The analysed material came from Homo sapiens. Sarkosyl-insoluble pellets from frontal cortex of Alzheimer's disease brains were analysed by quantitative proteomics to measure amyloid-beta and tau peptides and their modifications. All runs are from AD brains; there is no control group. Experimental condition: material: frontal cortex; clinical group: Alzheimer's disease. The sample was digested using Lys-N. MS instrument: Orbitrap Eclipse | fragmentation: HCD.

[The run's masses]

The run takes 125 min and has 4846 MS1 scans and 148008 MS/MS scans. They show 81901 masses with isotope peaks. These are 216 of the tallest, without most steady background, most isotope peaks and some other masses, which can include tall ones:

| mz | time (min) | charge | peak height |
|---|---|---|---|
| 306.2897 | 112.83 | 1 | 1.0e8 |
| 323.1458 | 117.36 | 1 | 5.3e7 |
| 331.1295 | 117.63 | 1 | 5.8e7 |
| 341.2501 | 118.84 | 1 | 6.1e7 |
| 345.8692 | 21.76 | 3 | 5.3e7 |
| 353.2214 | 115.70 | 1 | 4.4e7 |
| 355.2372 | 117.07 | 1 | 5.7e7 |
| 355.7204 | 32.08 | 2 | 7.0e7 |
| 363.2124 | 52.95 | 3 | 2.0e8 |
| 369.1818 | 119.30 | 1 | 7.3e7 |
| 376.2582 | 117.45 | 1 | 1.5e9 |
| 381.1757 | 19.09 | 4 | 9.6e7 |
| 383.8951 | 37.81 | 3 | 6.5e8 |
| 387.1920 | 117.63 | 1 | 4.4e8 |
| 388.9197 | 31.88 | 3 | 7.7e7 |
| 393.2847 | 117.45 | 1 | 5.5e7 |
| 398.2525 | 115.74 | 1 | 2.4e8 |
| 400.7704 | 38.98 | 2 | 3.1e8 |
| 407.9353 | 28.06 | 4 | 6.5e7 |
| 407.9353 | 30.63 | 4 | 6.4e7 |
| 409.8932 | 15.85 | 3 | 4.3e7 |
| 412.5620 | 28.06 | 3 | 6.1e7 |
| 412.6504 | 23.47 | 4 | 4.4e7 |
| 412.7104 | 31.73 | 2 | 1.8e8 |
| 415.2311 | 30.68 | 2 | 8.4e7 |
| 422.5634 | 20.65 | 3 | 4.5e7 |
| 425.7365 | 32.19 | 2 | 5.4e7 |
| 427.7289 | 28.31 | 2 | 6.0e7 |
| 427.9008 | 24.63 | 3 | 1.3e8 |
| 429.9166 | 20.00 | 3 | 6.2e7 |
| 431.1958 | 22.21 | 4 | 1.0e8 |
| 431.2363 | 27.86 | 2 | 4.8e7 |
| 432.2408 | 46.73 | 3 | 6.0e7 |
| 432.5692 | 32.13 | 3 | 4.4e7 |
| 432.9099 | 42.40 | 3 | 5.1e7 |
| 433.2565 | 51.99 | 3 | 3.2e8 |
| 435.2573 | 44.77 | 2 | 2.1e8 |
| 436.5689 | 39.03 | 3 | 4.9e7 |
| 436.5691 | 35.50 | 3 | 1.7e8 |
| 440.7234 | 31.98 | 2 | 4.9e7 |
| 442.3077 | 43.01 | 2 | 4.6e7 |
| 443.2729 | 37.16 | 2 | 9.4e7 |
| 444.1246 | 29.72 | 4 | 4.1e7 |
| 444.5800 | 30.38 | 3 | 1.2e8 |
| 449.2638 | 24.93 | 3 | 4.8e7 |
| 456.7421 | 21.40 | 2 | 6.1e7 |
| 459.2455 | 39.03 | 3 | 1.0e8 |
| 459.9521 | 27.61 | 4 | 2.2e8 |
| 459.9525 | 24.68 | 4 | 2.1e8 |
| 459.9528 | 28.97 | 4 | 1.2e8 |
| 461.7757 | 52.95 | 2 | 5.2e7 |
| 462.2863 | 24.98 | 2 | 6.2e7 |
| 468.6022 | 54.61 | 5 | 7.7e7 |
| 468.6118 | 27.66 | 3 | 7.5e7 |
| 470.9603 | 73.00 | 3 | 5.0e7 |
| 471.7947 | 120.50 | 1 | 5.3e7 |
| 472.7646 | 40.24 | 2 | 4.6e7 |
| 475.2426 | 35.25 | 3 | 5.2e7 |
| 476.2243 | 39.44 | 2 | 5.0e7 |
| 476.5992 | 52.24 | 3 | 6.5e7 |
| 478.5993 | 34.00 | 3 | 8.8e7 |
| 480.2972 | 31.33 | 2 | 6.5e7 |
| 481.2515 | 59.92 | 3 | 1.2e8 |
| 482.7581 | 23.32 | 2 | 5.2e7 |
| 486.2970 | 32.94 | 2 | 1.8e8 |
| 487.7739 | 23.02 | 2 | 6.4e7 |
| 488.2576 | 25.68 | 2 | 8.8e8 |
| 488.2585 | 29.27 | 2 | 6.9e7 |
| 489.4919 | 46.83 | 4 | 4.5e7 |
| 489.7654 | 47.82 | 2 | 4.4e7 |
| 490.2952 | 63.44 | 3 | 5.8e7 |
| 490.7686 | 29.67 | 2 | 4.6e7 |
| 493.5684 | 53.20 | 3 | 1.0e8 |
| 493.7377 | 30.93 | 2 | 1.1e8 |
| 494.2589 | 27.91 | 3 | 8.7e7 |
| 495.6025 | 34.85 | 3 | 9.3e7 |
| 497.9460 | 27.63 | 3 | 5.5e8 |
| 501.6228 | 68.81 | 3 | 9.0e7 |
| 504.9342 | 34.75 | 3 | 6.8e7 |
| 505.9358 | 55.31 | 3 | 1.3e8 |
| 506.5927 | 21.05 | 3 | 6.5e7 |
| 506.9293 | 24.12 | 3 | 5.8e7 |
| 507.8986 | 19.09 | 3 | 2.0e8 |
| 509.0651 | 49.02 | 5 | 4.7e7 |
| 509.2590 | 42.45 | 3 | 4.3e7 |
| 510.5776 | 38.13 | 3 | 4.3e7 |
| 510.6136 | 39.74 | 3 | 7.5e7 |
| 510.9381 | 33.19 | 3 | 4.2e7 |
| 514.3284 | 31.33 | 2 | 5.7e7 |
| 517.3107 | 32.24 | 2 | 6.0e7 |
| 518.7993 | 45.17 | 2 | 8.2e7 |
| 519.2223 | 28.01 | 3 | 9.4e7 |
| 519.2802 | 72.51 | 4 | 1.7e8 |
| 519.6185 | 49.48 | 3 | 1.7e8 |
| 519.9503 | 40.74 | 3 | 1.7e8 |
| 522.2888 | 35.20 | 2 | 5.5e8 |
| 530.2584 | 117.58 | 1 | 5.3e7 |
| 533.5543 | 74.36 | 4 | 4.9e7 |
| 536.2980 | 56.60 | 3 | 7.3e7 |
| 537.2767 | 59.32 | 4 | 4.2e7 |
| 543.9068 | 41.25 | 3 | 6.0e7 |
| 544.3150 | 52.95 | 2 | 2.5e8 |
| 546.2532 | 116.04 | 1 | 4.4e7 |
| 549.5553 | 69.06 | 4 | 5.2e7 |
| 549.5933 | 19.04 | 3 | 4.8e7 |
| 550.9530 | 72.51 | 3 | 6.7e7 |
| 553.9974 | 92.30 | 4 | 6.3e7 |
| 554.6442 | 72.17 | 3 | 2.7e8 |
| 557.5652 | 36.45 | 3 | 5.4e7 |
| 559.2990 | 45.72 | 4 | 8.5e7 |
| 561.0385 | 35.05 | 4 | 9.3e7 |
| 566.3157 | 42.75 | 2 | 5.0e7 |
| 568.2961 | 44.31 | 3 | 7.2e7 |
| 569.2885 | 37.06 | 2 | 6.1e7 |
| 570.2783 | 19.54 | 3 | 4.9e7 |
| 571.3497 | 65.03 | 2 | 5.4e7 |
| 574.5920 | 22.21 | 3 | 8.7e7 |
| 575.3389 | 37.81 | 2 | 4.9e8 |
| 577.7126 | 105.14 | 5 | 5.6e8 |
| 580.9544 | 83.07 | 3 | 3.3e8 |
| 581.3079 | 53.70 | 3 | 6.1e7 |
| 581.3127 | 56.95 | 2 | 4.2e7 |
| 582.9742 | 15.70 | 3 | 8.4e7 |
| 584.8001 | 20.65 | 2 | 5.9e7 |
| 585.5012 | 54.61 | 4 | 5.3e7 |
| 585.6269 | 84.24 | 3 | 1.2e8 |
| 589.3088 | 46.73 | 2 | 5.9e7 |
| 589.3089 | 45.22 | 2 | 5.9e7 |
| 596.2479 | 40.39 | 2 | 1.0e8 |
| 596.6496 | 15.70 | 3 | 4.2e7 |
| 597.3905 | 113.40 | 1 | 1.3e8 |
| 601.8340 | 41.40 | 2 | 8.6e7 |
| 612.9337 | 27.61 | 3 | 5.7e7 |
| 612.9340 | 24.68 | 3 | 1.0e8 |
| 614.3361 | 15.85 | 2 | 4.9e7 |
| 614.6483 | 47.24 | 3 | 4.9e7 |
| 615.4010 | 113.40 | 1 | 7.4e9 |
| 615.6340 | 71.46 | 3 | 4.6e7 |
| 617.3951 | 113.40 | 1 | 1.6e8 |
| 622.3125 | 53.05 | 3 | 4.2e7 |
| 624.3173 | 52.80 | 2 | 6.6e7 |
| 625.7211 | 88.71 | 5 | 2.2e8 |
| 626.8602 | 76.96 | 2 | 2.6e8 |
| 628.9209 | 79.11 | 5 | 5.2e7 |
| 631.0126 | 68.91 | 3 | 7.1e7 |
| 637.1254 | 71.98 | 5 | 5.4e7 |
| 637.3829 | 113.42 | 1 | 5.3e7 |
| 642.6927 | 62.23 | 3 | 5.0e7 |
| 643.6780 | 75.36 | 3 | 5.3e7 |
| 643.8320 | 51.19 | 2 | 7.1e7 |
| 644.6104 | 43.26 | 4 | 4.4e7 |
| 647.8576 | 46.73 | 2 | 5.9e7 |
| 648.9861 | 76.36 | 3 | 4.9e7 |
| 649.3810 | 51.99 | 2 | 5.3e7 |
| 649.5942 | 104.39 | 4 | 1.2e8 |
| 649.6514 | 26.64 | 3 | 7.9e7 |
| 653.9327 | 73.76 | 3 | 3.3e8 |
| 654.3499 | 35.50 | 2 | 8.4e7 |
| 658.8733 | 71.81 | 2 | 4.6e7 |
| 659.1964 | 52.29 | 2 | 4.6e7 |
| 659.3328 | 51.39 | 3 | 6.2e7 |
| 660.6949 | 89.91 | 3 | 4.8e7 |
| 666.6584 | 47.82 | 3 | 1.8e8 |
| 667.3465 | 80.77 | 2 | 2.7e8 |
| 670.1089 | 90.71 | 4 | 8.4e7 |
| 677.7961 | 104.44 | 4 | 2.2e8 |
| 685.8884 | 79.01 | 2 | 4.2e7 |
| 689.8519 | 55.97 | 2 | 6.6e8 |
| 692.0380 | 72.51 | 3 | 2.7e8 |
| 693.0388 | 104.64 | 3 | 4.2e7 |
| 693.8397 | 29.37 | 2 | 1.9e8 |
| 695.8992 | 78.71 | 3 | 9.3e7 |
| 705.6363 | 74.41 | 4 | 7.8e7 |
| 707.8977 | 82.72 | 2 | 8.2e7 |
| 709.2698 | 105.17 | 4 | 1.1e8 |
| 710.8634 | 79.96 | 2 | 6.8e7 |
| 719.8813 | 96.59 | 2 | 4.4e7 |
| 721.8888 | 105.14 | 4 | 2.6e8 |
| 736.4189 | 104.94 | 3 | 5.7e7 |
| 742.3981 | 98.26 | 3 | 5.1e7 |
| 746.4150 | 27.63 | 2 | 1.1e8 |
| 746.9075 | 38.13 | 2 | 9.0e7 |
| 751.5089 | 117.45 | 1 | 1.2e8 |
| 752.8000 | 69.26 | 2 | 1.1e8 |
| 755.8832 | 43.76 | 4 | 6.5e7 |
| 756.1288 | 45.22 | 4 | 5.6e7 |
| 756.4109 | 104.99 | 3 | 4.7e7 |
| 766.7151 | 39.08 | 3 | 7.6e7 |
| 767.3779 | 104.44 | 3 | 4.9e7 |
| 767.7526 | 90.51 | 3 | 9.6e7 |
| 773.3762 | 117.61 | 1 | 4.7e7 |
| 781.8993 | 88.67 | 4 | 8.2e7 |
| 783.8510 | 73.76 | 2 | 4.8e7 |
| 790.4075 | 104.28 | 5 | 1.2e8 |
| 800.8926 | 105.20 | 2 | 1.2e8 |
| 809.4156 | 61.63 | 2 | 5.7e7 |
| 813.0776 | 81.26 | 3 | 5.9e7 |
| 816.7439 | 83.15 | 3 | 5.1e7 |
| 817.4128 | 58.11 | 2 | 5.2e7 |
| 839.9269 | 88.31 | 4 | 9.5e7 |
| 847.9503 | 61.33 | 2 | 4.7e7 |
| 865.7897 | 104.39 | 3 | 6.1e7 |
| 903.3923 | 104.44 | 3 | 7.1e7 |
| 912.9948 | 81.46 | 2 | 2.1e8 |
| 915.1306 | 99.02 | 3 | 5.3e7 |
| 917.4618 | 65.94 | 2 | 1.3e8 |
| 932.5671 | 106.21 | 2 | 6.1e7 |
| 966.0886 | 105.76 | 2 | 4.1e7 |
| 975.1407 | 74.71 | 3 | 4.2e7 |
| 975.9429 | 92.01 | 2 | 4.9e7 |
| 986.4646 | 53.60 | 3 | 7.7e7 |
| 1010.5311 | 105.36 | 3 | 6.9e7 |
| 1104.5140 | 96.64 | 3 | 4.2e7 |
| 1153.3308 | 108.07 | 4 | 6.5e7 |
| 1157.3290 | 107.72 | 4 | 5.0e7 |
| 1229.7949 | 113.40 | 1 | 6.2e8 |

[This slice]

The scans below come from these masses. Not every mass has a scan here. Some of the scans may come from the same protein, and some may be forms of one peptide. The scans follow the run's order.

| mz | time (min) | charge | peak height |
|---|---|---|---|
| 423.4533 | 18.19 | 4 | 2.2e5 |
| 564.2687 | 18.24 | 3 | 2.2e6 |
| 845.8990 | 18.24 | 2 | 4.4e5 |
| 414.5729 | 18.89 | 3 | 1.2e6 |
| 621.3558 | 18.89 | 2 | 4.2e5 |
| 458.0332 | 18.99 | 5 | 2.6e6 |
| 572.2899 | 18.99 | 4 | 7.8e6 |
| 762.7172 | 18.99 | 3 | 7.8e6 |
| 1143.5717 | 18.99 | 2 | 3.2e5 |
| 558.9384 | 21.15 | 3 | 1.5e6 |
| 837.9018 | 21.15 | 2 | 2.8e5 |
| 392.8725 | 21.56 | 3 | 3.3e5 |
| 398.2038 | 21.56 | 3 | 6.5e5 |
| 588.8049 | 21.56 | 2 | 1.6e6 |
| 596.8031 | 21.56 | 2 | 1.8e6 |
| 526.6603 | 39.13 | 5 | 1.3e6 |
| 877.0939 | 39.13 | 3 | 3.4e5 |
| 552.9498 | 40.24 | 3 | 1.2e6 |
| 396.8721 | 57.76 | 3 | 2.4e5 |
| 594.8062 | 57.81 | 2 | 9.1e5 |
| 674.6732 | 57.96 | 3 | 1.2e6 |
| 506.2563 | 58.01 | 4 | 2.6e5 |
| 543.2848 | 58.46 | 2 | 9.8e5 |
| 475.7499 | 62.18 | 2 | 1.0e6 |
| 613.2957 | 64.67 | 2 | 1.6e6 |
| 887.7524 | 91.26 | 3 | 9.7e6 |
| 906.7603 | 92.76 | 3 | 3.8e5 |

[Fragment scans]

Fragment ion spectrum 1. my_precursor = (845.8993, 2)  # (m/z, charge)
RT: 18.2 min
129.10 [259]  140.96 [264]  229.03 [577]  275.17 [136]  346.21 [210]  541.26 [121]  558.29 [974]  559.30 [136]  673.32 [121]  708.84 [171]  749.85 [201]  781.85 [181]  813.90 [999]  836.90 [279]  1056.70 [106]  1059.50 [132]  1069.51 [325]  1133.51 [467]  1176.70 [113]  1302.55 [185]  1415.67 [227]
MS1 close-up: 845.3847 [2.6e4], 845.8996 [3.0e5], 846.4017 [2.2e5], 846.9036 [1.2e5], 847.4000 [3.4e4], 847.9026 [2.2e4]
Match: KM(ox)LGGEEEKDPDAQK (confidence 99%)
Protein: Complexin-2 (CPLX2, Q6PUV4)
Identified fragments: y2 275.17 | y3 346.21 | y5 558.29 | y6 673.32 | y9 1059.50 | y13 1415.67 | y14^2 781.85 | b10 1133.51 | y1-18 129.10 | y5-17 541.26 | p-64^2 813.90 | p-18^2 836.90

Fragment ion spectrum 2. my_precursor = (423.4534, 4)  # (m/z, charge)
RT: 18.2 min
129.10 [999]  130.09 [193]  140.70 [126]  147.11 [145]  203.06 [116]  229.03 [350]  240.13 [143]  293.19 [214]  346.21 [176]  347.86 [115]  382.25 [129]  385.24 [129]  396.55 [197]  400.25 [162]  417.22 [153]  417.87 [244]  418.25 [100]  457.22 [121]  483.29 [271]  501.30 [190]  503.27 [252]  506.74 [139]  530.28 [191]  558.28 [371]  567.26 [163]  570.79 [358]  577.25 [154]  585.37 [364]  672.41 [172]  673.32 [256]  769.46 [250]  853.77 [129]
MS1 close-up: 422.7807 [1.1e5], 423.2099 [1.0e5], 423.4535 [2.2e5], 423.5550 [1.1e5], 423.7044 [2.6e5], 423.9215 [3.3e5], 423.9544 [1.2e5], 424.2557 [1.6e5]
Same neutral mass as scan 1, at another charge and at about the same time. The peaks in common include scan 1's y3, y5 and y6.
Match: KM(ox)LGGEEEKDPDAQK (confidence 90%)
Protein: Complexin-2 (CPLX2, Q6PUV4)
Identified fragments: y1 147.11 | y3 346.21 | y5 558.28 | y6 673.32 | b5 503.27 | b10^2 567.26 | y1-18 129.10 | y1-17 130.09 | y8-17^2 457.22 | b4-64 382.25
Another precursor seems to contribute: KATVTPSPVKGKG, 3+, precursor 423.92. Ions: b4 400.25 | y6 585.37 | y7 672.41 | y8 769.46

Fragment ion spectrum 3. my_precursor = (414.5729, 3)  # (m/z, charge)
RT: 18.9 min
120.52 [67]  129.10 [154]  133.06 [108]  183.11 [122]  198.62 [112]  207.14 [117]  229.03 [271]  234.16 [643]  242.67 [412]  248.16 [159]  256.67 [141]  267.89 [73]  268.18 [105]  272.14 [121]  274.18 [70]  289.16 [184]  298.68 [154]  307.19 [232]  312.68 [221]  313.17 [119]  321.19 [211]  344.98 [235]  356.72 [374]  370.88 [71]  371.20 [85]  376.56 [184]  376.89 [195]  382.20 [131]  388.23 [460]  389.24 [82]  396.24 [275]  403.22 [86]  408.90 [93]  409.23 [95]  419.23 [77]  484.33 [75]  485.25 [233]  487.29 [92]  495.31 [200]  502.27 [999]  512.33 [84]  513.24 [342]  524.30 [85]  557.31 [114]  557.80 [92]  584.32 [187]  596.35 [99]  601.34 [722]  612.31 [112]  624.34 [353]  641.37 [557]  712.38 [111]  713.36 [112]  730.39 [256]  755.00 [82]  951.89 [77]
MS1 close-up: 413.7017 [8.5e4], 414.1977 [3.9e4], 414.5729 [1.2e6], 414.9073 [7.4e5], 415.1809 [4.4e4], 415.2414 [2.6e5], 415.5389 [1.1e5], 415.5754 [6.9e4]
Match: KRQVEVNVRN (confidence 99%)
Protein: Hepatocyte growth factor-regulated tyrosine kinase substrate (HGS, O14964)
Identified fragments: y1 133.06 | y2 289.16 | y3 388.23 | y4 502.27 | y5 601.34 | y6 730.39 | y9^2 557.31 | b3^2 207.14 | b4 512.33 | b4^2 256.67 | b5 641.37 | b5^2 321.19 | y2-17 272.14 | y3-17 371.20 | y4-17 485.25 | y5-17 584.32 | y6-18 712.38 | y6-17 713.36 | b2-17 268.18 | b3-17 396.24 | b3-17^2 198.62 | b4-17 495.31 | b4-17^2 248.16 | b5-17 624.34 | b5-17^2 312.68 | b7-17^2 419.23 | a4 484.33 | p-17^3 408.90 | p-17^3+i 409.23

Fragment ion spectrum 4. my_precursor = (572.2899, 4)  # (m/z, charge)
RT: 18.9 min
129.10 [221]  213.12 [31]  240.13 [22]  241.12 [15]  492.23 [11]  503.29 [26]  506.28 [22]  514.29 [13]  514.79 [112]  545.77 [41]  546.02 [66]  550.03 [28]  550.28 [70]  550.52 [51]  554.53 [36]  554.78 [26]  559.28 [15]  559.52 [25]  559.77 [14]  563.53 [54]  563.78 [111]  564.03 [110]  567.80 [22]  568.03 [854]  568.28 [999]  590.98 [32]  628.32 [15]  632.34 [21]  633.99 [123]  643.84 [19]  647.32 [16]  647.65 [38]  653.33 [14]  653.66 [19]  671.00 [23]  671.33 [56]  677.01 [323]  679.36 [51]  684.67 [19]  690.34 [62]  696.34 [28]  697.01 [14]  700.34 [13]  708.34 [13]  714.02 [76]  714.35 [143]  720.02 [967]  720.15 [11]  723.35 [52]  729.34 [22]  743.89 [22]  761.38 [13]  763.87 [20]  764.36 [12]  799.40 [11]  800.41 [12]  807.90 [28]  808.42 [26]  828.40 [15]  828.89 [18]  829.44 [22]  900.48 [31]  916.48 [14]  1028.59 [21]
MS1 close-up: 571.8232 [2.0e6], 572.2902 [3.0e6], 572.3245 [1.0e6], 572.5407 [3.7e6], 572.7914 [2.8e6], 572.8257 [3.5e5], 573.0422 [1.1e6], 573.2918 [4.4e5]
Match: KEEERQEALRQQEEERKA (confidence 99%)
Protein: Complexin-2 (CPLX2, Q6PUV4)
Identified fragments: y4 503.29 | y5 632.34 | y6 761.38 | y10^2 643.84 | y11^2 679.36 | y12^2 743.89 | y14^3 590.98 | y15^3 633.99 | y16^3 677.01 | y17^3 720.02 | b16^3 690.34 | y13-17^2 799.40 | b2-18 240.13 | b2-17 241.12 | b8-17^2 492.23 | p-17^4 568.03 | p-17^4+i 568.28

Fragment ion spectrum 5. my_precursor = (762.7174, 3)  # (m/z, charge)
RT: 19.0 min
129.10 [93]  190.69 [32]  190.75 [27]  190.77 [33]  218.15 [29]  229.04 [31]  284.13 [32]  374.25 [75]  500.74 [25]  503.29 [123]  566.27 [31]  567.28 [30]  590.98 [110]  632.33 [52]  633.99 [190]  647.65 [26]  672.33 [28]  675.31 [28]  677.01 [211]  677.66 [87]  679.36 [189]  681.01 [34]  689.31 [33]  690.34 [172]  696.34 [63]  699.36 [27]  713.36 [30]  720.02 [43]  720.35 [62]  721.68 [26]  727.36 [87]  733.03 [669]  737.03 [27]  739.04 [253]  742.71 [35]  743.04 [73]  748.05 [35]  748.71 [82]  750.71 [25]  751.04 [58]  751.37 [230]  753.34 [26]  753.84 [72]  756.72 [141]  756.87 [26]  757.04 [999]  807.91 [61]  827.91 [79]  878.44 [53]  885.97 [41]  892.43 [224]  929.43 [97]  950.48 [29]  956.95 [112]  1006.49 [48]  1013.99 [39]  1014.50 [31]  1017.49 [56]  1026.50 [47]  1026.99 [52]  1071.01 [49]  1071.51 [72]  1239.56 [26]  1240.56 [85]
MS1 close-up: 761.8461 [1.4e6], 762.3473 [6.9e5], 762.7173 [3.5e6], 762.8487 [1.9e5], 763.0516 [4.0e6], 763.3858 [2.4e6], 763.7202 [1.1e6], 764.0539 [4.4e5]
The same neutral mass as scan 4, in a different charge state and at about the same time. Recurring here: scan 4's y4, y5, y11^2, y15^3, y16^3 and y17^3.
Match: KEEERQEALRQQEEERKA (confidence 99%)
Protein: Complexin-2 (CPLX2, Q6PUV4)
Identified fragments: y2 218.15 | y3 374.25 | y4 503.29 | y5 632.33 | y8 1017.49 | y11^2 679.36 | y13^2 807.91 | y14^2 885.97 | y15^2 950.48 | y15^3 633.99 | y16^3 677.01 | y17^3 720.02 | b5 672.33 | b7 929.43 | b8^2 500.74 | b11^2 699.36 | b13^2 827.91 | b14^2 892.43 | b15^2 956.95 | y16-17^2 1006.49 | y17-17^2 1071.01 | p-17^3 757.04 | y17^3+i 720.35 | y17-17^2+i 1071.51

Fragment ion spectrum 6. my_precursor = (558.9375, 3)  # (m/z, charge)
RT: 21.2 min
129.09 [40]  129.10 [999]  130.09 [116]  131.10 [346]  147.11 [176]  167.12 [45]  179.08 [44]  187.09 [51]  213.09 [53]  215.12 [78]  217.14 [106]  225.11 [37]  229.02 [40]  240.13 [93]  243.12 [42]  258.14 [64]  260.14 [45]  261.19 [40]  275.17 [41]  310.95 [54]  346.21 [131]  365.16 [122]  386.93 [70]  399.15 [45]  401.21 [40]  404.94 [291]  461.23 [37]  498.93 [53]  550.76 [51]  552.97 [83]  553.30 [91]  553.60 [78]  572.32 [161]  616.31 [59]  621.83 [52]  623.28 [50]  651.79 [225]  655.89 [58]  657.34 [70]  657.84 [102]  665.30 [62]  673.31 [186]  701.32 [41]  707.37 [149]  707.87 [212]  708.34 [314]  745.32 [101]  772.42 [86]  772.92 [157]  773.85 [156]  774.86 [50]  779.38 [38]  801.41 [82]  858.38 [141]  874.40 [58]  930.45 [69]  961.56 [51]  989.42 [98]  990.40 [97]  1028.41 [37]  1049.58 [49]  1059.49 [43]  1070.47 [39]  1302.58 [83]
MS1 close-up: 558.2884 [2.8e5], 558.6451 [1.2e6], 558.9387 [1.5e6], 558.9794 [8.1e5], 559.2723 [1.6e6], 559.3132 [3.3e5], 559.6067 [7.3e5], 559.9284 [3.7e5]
Compared with scan 1, the neutral mass is about 15.99 Da lighter. Recurring here: scan 1's y2, y3, y6 and y9. Moved by the same mass, divided by the ion's charge: scan 1's y14^2 to 773.85.
Match: KMLGGEEEKDPDAQK (confidence 99%)
Protein: Complexin-2 (CPLX2, Q6PUV4)
Identified fragments: y1 147.11 | y2 275.17 | y3 346.21 | y4 461.23 | y6 673.31 | y7 801.41 | y7^2 401.21 | y8 930.45 | y9 1059.49 | y11^2 623.28 | y12 1302.58 | y12^2 651.79 | y13^2 708.34 | y14^2 773.85 | b2 260.14 | b6 616.31 | b8 874.40 | b12^2 665.30 | y1-18 129.10 | y1-17 130.09 | y2-17 258.14 | b2-17 243.12 | b10-17^2 550.76 | internal DPDA 399.15

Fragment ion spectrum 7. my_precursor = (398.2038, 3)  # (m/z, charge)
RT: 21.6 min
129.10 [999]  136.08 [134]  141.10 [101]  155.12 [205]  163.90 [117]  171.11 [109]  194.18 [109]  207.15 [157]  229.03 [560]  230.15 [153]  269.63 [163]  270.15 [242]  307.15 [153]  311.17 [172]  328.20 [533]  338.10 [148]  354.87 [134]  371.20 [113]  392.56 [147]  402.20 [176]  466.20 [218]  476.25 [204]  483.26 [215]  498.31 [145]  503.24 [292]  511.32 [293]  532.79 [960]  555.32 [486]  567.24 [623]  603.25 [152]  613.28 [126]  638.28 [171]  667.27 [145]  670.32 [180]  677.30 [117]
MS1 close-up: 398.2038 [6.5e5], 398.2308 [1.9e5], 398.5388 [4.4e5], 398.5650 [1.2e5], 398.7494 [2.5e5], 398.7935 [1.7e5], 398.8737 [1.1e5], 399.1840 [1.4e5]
Match: KQALGGATKDM(ox)G (confidence 99%)
Protein: Complexin-2 (CPLX2, Q6PUV4) (or a close relative)
Identified fragments: y3 338.10 | y4 466.20 | y5 567.24 | y6 638.28 | b3 328.20 | b5 498.31 | b6 555.32 | y4-64 402.20 | y5-64 503.24 | y7-18 677.30 | b3-17 311.17

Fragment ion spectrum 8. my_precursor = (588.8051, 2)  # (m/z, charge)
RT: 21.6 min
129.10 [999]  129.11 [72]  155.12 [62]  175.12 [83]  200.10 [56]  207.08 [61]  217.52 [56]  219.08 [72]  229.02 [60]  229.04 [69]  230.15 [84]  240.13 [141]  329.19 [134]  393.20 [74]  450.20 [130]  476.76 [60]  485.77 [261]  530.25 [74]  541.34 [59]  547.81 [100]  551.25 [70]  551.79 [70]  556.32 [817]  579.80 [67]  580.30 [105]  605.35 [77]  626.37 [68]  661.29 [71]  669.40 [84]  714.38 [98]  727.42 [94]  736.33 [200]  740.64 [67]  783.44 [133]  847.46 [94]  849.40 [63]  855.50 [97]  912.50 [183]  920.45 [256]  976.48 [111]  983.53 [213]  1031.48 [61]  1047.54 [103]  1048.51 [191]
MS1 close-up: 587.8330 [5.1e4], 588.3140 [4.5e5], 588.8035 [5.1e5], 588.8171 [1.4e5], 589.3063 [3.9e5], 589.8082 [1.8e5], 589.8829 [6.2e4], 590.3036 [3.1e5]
Match: KQALGGATKDMG (confidence 99%)
Protein: Complexin-2 (CPLX2, Q6PUV4) (or a close relative)
Identified fragments: y2 207.08 | y4 450.20 | y5 551.25 | y8 736.33 | y9 849.40 | y10 920.45 | y11 1048.51 | b7 626.37 | b8 727.42 | b9 855.50 | b10^2 485.77 | y7-18 661.29 | y11-17 1031.48 | b2-17 240.13 | b10-18^2 476.76 | p-18^2 579.80 | p-17^2 580.30

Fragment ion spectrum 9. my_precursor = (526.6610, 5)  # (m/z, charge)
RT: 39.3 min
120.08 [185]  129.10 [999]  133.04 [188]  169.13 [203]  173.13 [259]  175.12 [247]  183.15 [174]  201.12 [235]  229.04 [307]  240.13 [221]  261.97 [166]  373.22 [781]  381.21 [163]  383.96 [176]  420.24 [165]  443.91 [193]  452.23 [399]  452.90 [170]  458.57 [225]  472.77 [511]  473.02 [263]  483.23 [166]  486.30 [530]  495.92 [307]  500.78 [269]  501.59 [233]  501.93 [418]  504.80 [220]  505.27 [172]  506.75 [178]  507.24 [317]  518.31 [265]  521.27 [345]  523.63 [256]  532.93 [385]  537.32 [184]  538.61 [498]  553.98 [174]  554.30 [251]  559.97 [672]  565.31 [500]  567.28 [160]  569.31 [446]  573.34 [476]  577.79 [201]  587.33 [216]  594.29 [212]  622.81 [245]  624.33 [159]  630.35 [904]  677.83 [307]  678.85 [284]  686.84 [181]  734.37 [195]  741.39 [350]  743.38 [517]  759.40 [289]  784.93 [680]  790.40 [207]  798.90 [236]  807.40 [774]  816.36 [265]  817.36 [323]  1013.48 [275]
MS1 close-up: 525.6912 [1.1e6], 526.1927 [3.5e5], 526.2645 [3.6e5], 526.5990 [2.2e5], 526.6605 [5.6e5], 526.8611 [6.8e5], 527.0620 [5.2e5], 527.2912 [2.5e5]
Match: KEEKEAEEKAALEQPC(cam)EGSLTRP (confidence 90%)
Protein: Complexin-2 (CPLX2, Q6PUV4)
Identified fragments: y3 373.22 | y4 486.30 | y5 573.34 | y6 630.35 | y7 759.40 | b12^2 678.85 | b12^3 452.90 | b13^2 743.38 | b13^3 495.92 | b14^2 807.40 | b14^3 538.61 | y7-18 741.39 | b2-18 240.13 | b10-18^2 577.79 | b13-18^2 734.37 | b14-17^2 798.90 | imm. C(cam) 133.04

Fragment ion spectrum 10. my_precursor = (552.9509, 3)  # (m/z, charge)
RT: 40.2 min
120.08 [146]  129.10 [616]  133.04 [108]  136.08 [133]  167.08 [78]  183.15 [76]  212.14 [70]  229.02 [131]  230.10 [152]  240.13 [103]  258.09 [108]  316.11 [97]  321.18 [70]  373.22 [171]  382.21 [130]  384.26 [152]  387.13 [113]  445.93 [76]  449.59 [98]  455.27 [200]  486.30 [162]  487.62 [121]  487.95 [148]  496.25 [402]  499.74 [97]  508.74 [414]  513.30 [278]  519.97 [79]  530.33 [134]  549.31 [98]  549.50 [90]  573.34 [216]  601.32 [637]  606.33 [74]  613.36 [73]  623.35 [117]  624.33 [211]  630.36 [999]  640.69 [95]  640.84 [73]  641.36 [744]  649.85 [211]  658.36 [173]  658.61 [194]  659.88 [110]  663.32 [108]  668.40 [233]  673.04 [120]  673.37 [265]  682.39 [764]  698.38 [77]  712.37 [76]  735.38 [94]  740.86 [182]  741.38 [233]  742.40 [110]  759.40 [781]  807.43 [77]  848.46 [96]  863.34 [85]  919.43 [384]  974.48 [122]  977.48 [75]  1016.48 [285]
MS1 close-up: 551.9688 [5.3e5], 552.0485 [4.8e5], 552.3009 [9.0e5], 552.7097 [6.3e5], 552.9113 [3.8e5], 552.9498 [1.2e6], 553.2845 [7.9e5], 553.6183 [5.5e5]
Compared with scan 9, the neutral mass is about 972.44 Da lighter. Shared peaks include scan 9's y3, y4, y5, y6 and y7. Shifted by that mass, divided by the ion's charge: scan 9's b14^2 to 321.18 (b6^2 here).
Match: KAALEQPC(cam)EGSLTRP (confidence 99%)
Protein: Complexin-2 (CPLX2, Q6PUV4)
Identified fragments: y3 373.22 | y4 486.30 | y5 573.34 | y6 630.36 | y7 759.40 | y8 919.43 | y9 1016.48 | y9^2 508.74 | b4 384.26 | b5 513.30 | b6 641.36 | b6^2 321.18 | y7-18 741.38 | y9-18^2 499.74 | b6-18 623.35 | b6-17 624.33 | internal PC(cam)-28 230.10 | internal PC(cam) 258.09 | internal PC(cam)E 387.13 | imm. C(cam) 133.04

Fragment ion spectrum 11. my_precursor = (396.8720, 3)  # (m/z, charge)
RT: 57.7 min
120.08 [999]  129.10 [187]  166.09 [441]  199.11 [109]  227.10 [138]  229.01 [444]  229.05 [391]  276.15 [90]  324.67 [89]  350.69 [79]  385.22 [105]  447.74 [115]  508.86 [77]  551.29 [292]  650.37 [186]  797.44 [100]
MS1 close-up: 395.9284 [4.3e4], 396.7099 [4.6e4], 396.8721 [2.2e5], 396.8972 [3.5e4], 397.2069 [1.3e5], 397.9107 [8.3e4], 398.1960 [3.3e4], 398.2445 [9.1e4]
Match: KVEGHVFPEF (confidence 99%)
Protein: Hepatocyte growth factor-regulated tyrosine kinase substrate (HGS, O14964)
Identified fragments: y1 166.09 | b5 551.29 | b5^2 276.15 | b6 650.37 | b7 797.44 | b8^2 447.74 | b4-17^2 199.11 | internal PE 227.10 | imm. F 120.08

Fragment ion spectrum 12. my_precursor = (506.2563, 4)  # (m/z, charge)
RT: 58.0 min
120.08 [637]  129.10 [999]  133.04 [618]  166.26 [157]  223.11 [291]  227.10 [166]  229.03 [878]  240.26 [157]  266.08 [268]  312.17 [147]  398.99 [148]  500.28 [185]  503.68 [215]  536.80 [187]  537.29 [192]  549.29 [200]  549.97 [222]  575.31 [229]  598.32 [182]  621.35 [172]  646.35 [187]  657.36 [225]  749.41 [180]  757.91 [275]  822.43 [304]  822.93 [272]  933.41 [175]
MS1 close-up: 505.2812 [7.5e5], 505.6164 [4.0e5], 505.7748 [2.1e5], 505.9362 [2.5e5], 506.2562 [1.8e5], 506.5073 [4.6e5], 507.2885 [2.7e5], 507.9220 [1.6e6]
Match: KALADLVHSHIQSNELC(cam)S (confidence 90%)
Protein: Ferrochelatase, mitochondrial (FECH, P22830)
Identified fragments: y2 266.08 | b10^2 536.80 | b12^2 657.36 | b14^2 757.91 | b15^2 822.43 | imm. C(cam) 133.04

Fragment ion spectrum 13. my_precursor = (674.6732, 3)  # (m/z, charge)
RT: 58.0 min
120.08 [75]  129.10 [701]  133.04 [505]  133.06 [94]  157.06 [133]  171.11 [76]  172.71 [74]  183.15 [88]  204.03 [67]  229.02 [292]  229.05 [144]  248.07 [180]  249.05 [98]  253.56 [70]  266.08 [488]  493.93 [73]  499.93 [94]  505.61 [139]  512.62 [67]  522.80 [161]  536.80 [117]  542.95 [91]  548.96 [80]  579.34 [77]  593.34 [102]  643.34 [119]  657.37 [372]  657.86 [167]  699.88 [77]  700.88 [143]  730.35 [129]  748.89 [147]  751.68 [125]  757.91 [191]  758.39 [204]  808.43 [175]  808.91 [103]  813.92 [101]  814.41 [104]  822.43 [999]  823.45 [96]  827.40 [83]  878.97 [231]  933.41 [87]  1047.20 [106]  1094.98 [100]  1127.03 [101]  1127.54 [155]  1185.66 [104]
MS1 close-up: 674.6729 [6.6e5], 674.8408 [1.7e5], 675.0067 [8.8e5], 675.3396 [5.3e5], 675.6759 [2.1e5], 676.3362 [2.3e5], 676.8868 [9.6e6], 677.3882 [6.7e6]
The same neutral mass as scan 12, at another charge and at about the same time. Shared peaks include scan 12's b10^2, b12^2, b14^2, b15^2 and y2.
Match: KALADLVHSHIQSNELC(cam)S (confidence 90%)
Protein: Ferrochelatase, mitochondrial (FECH, P22830)
Identified fragments: y2 266.08 | b10^2 536.80 | b11^2 593.34 | b12^2 657.37 | b13^2 700.88 | b14^2 757.91 | b15^2 822.43 | b16^2 878.97 | y2-18 248.07 | y8-17 933.41 | b15-17^2 813.92 | imm. C(cam) 133.04

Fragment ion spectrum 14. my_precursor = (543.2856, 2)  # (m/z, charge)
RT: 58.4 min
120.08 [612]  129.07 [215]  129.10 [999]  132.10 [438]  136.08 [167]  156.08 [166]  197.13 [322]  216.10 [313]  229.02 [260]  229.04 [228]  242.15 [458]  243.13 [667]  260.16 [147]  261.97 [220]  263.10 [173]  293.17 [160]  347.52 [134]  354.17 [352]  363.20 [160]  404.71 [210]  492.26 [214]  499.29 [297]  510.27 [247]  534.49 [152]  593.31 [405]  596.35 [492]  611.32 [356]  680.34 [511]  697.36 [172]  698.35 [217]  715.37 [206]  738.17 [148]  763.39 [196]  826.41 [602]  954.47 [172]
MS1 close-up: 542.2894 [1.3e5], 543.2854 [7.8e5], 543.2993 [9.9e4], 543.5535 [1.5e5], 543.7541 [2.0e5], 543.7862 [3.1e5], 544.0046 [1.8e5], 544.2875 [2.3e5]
Match: KSFFTSQQL (confidence 99%)
Protein: Ferrochelatase, mitochondrial (FECH, P22830)
Identified fragments: y1 132.10 | y2 260.16 | b3 363.20 | b4 510.27 | b5 611.32 | b6 698.35 | b7 826.41 | b8 954.47 | y2-18 242.15 | y2-17 243.13 | b4-18 492.26 | b5-18 593.31 | b6-18 680.34 | b7-18^2 404.71 | internal SQ 216.10 | imm. F 120.08

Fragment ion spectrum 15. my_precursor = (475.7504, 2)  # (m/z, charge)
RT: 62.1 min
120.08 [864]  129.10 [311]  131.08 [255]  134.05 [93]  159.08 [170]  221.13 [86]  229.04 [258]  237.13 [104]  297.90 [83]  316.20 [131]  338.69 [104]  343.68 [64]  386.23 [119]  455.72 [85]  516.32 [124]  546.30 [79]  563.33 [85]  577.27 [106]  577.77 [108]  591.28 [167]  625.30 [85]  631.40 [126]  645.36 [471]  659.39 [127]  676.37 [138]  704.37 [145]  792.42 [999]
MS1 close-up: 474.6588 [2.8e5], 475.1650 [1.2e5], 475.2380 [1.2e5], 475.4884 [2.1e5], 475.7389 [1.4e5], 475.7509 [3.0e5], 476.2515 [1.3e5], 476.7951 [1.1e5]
Match: GTFERLLD (confidence 99%)
Protein: Hepatocyte growth factor-regulated tyrosine kinase substrate (HGS, O14964)
Identified fragments: y1 134.05 | y4 516.32 | y5 645.36 | y6 792.42 | b2 159.08 | b5 591.28 | b6 704.37 | b6-18^2 343.68 | a2 131.08 | internal FERL 546.30 | imm. F 120.08

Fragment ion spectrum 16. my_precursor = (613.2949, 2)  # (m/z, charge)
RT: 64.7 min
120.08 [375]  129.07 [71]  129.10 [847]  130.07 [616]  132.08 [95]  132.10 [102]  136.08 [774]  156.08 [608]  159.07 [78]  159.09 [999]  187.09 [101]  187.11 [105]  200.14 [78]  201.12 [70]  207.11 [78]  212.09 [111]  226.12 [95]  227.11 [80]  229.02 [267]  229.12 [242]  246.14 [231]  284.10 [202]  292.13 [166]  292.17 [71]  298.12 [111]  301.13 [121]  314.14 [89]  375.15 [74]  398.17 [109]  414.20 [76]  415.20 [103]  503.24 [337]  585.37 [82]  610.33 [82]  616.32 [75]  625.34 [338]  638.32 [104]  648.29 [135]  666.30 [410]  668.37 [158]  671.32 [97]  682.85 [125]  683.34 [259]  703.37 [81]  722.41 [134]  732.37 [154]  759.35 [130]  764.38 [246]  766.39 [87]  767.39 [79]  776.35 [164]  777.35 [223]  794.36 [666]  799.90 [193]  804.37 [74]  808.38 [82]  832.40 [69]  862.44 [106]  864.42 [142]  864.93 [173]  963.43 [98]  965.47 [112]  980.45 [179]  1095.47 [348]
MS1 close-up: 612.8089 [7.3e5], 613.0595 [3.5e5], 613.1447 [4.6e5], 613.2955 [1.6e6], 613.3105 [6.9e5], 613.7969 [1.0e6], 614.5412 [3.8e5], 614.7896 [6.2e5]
Match: KSDTAYQWNL (confidence 99%)
Protein: Oligodendrocyte-myelin glycoprotein (OMG, P23515)
Identified fragments: y1 132.10 | y2 246.14 | b5 503.24 | b6 666.30 | b7 794.36 | b8 980.45 | y2-17 229.12 | y3-17 415.20 | b4-18 414.20 | b6-18 648.29 | b7-18 776.35 | b7-17 777.35 | b8-17 963.43 | imm. Y 136.08 | imm. W 159.09

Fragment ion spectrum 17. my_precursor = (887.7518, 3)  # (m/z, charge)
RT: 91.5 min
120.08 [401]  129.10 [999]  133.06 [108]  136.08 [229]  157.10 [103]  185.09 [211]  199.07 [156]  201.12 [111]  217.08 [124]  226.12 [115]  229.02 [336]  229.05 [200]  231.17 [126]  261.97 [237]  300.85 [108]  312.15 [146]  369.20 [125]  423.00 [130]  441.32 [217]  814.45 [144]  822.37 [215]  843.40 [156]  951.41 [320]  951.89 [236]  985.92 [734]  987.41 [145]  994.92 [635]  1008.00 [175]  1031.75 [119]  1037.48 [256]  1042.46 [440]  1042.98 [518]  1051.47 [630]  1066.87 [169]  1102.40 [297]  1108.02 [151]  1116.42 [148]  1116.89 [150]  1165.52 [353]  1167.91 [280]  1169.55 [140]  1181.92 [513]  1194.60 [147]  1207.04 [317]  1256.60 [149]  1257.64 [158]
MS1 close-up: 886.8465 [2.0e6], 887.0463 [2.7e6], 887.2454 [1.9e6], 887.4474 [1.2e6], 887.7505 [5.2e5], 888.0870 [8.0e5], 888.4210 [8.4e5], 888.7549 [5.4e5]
Match: KKAIPAGC(cam)GDEEEEEEESILDTVL (confidence 90%)
Protein: Complexin-2 (CPLX2, Q6PUV4)
Identified fragments: y2 231.17 | b2^2 129.10 | b4 441.32 | b12 1256.60 | b15^2 822.37 | b17^2 951.41 | b18^2 994.92 | b19^2 1051.47 | b20^2 1108.02 | b21^2 1165.52 | b18-18^2 985.92 | b19-18^2 1042.46 | b22-18^2 1207.04 | internal ES-18 199.07 | internal SI 201.12 | internal ES 217.08 | internal PAG 226.12

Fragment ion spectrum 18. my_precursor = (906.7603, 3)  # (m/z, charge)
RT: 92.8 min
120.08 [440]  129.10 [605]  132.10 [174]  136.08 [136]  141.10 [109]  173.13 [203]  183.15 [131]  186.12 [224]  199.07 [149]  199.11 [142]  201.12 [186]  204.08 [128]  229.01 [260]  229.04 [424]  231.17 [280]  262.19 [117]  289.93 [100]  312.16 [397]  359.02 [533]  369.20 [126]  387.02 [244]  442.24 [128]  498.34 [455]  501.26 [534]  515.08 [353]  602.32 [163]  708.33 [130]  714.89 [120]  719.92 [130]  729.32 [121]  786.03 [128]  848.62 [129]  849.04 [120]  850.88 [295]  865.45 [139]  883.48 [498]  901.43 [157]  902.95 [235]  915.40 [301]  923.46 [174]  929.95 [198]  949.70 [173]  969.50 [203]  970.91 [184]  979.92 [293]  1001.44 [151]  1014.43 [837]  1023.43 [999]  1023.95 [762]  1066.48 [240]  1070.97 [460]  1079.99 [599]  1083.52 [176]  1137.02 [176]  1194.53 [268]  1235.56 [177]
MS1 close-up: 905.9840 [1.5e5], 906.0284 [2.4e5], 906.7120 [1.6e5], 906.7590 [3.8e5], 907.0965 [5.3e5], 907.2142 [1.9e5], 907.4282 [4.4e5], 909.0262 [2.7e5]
Match: (cam)-KKAIPAGC(cam)GDEEEEEEESILDTVL (confidence 25%); else KK(cam)AIPAGC(cam)GDEEEEEEESILDTVL (confidence 5%)
The peaks do not settle the modification site.
Protein: Complexin-2 (CPLX2, Q6PUV4), if the peptide is right
Identified fragments (best match): y1 132.10 | y2 231.17 | b1 186.12 | b4 498.34 | b8 883.48 | b8^2 442.24 | b15^2 850.88 | b16^2 915.40 | b17^2 979.92 | b18^2 1023.43 | b19^2 1079.99 | b9-17 923.46 | b17-18^2 970.91 | b18-18^2 1014.43 | b19-18^2 1070.97 | b22-18^2 1235.56

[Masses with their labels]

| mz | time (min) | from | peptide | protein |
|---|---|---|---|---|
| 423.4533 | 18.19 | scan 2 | KM(ox)LGGEEEKDPDAQK | CPLX2 |
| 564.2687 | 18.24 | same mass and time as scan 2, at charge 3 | KM(ox)LGGEEEKDPDAQK | CPLX2 |
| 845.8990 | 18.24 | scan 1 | KM(ox)LGGEEEKDPDAQK | CPLX2 |
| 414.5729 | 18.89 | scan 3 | KRQVEVNVRN | HGS |
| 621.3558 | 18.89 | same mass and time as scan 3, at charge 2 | KRQVEVNVRN | HGS |
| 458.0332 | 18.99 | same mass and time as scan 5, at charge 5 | KEEERQEALRQQEEERKA | CPLX2 |
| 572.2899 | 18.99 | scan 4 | KEEERQEALRQQEEERKA | CPLX2 |
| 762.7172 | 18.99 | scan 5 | KEEERQEALRQQEEERKA | CPLX2 |
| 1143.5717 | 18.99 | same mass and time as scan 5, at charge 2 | KEEERQEALRQQEEERKA | CPLX2 |
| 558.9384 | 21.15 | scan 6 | KMLGGEEEKDPDAQK | CPLX2 |
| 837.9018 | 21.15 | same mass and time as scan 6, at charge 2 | KMLGGEEEKDPDAQK | CPLX2 |
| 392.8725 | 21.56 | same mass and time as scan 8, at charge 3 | KQALGGATKDMG | CPLX2 (or a close relative) |
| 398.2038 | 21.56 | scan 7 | KQALGGATKDM(ox)G | CPLX2 (or a close relative) |
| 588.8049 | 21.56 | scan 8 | KQALGGATKDMG | CPLX2 (or a close relative) |
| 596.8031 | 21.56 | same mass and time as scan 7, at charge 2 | KQALGGATKDM(ox)G | CPLX2 (or a close relative) |
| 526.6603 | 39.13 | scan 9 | KEEKEAEEKAALEQPC(cam)EGSLTRP | CPLX2 |
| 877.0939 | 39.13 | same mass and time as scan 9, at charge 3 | KEEKEAEEKAALEQPC(cam)EGSLTRP | CPLX2 |
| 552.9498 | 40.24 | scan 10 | KAALEQPC(cam)EGSLTRP | CPLX2 |
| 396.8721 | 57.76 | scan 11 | KVEGHVFPEF | HGS |
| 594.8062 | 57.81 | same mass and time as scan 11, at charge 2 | KVEGHVFPEF | HGS |
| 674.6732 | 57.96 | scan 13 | KALADLVHSHIQSNELC(cam)S | FECH |
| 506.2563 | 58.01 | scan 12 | KALADLVHSHIQSNELC(cam)S | FECH |
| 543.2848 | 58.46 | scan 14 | KSFFTSQQL | FECH |
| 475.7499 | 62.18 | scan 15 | GTFERLLD | HGS |
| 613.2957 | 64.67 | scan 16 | KSDTAYQWNL | OMG |
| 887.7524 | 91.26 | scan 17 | KKAIPAGC(cam)GDEEEEEEESILDTVL | CPLX2 |
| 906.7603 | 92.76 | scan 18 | (cam)-KKAIPAGC(cam)GDEEEEEEESILDTVL (only a guess) | CPLX2, if the peptide is right |

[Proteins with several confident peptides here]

- Scans 1, 2, 4, 5, 6, 7, 8, 9, 10 and 17: 6 peptides of Complexin-2 (CPLX2, Q6PUV4). These scans cover residues 6-50 and 75-121 of its 134 residues. 1 of the peptides could also come from a close relative. Scan 18 may belong here too.
- Scans 3, 11 and 15: 3 peptides of Hepatocyte growth factor-regulated tyrosine kinase substrate (HGS, O14964). These scans cover residues 6-13, 97-106 and 136-145 of its 777 residues.
- Scans 12, 13 and 14: 2 peptides of Ferrochelatase, mitochondrial (FECH, P22830). These scans cover residues 379-396 and 415-423 of its 423 residues.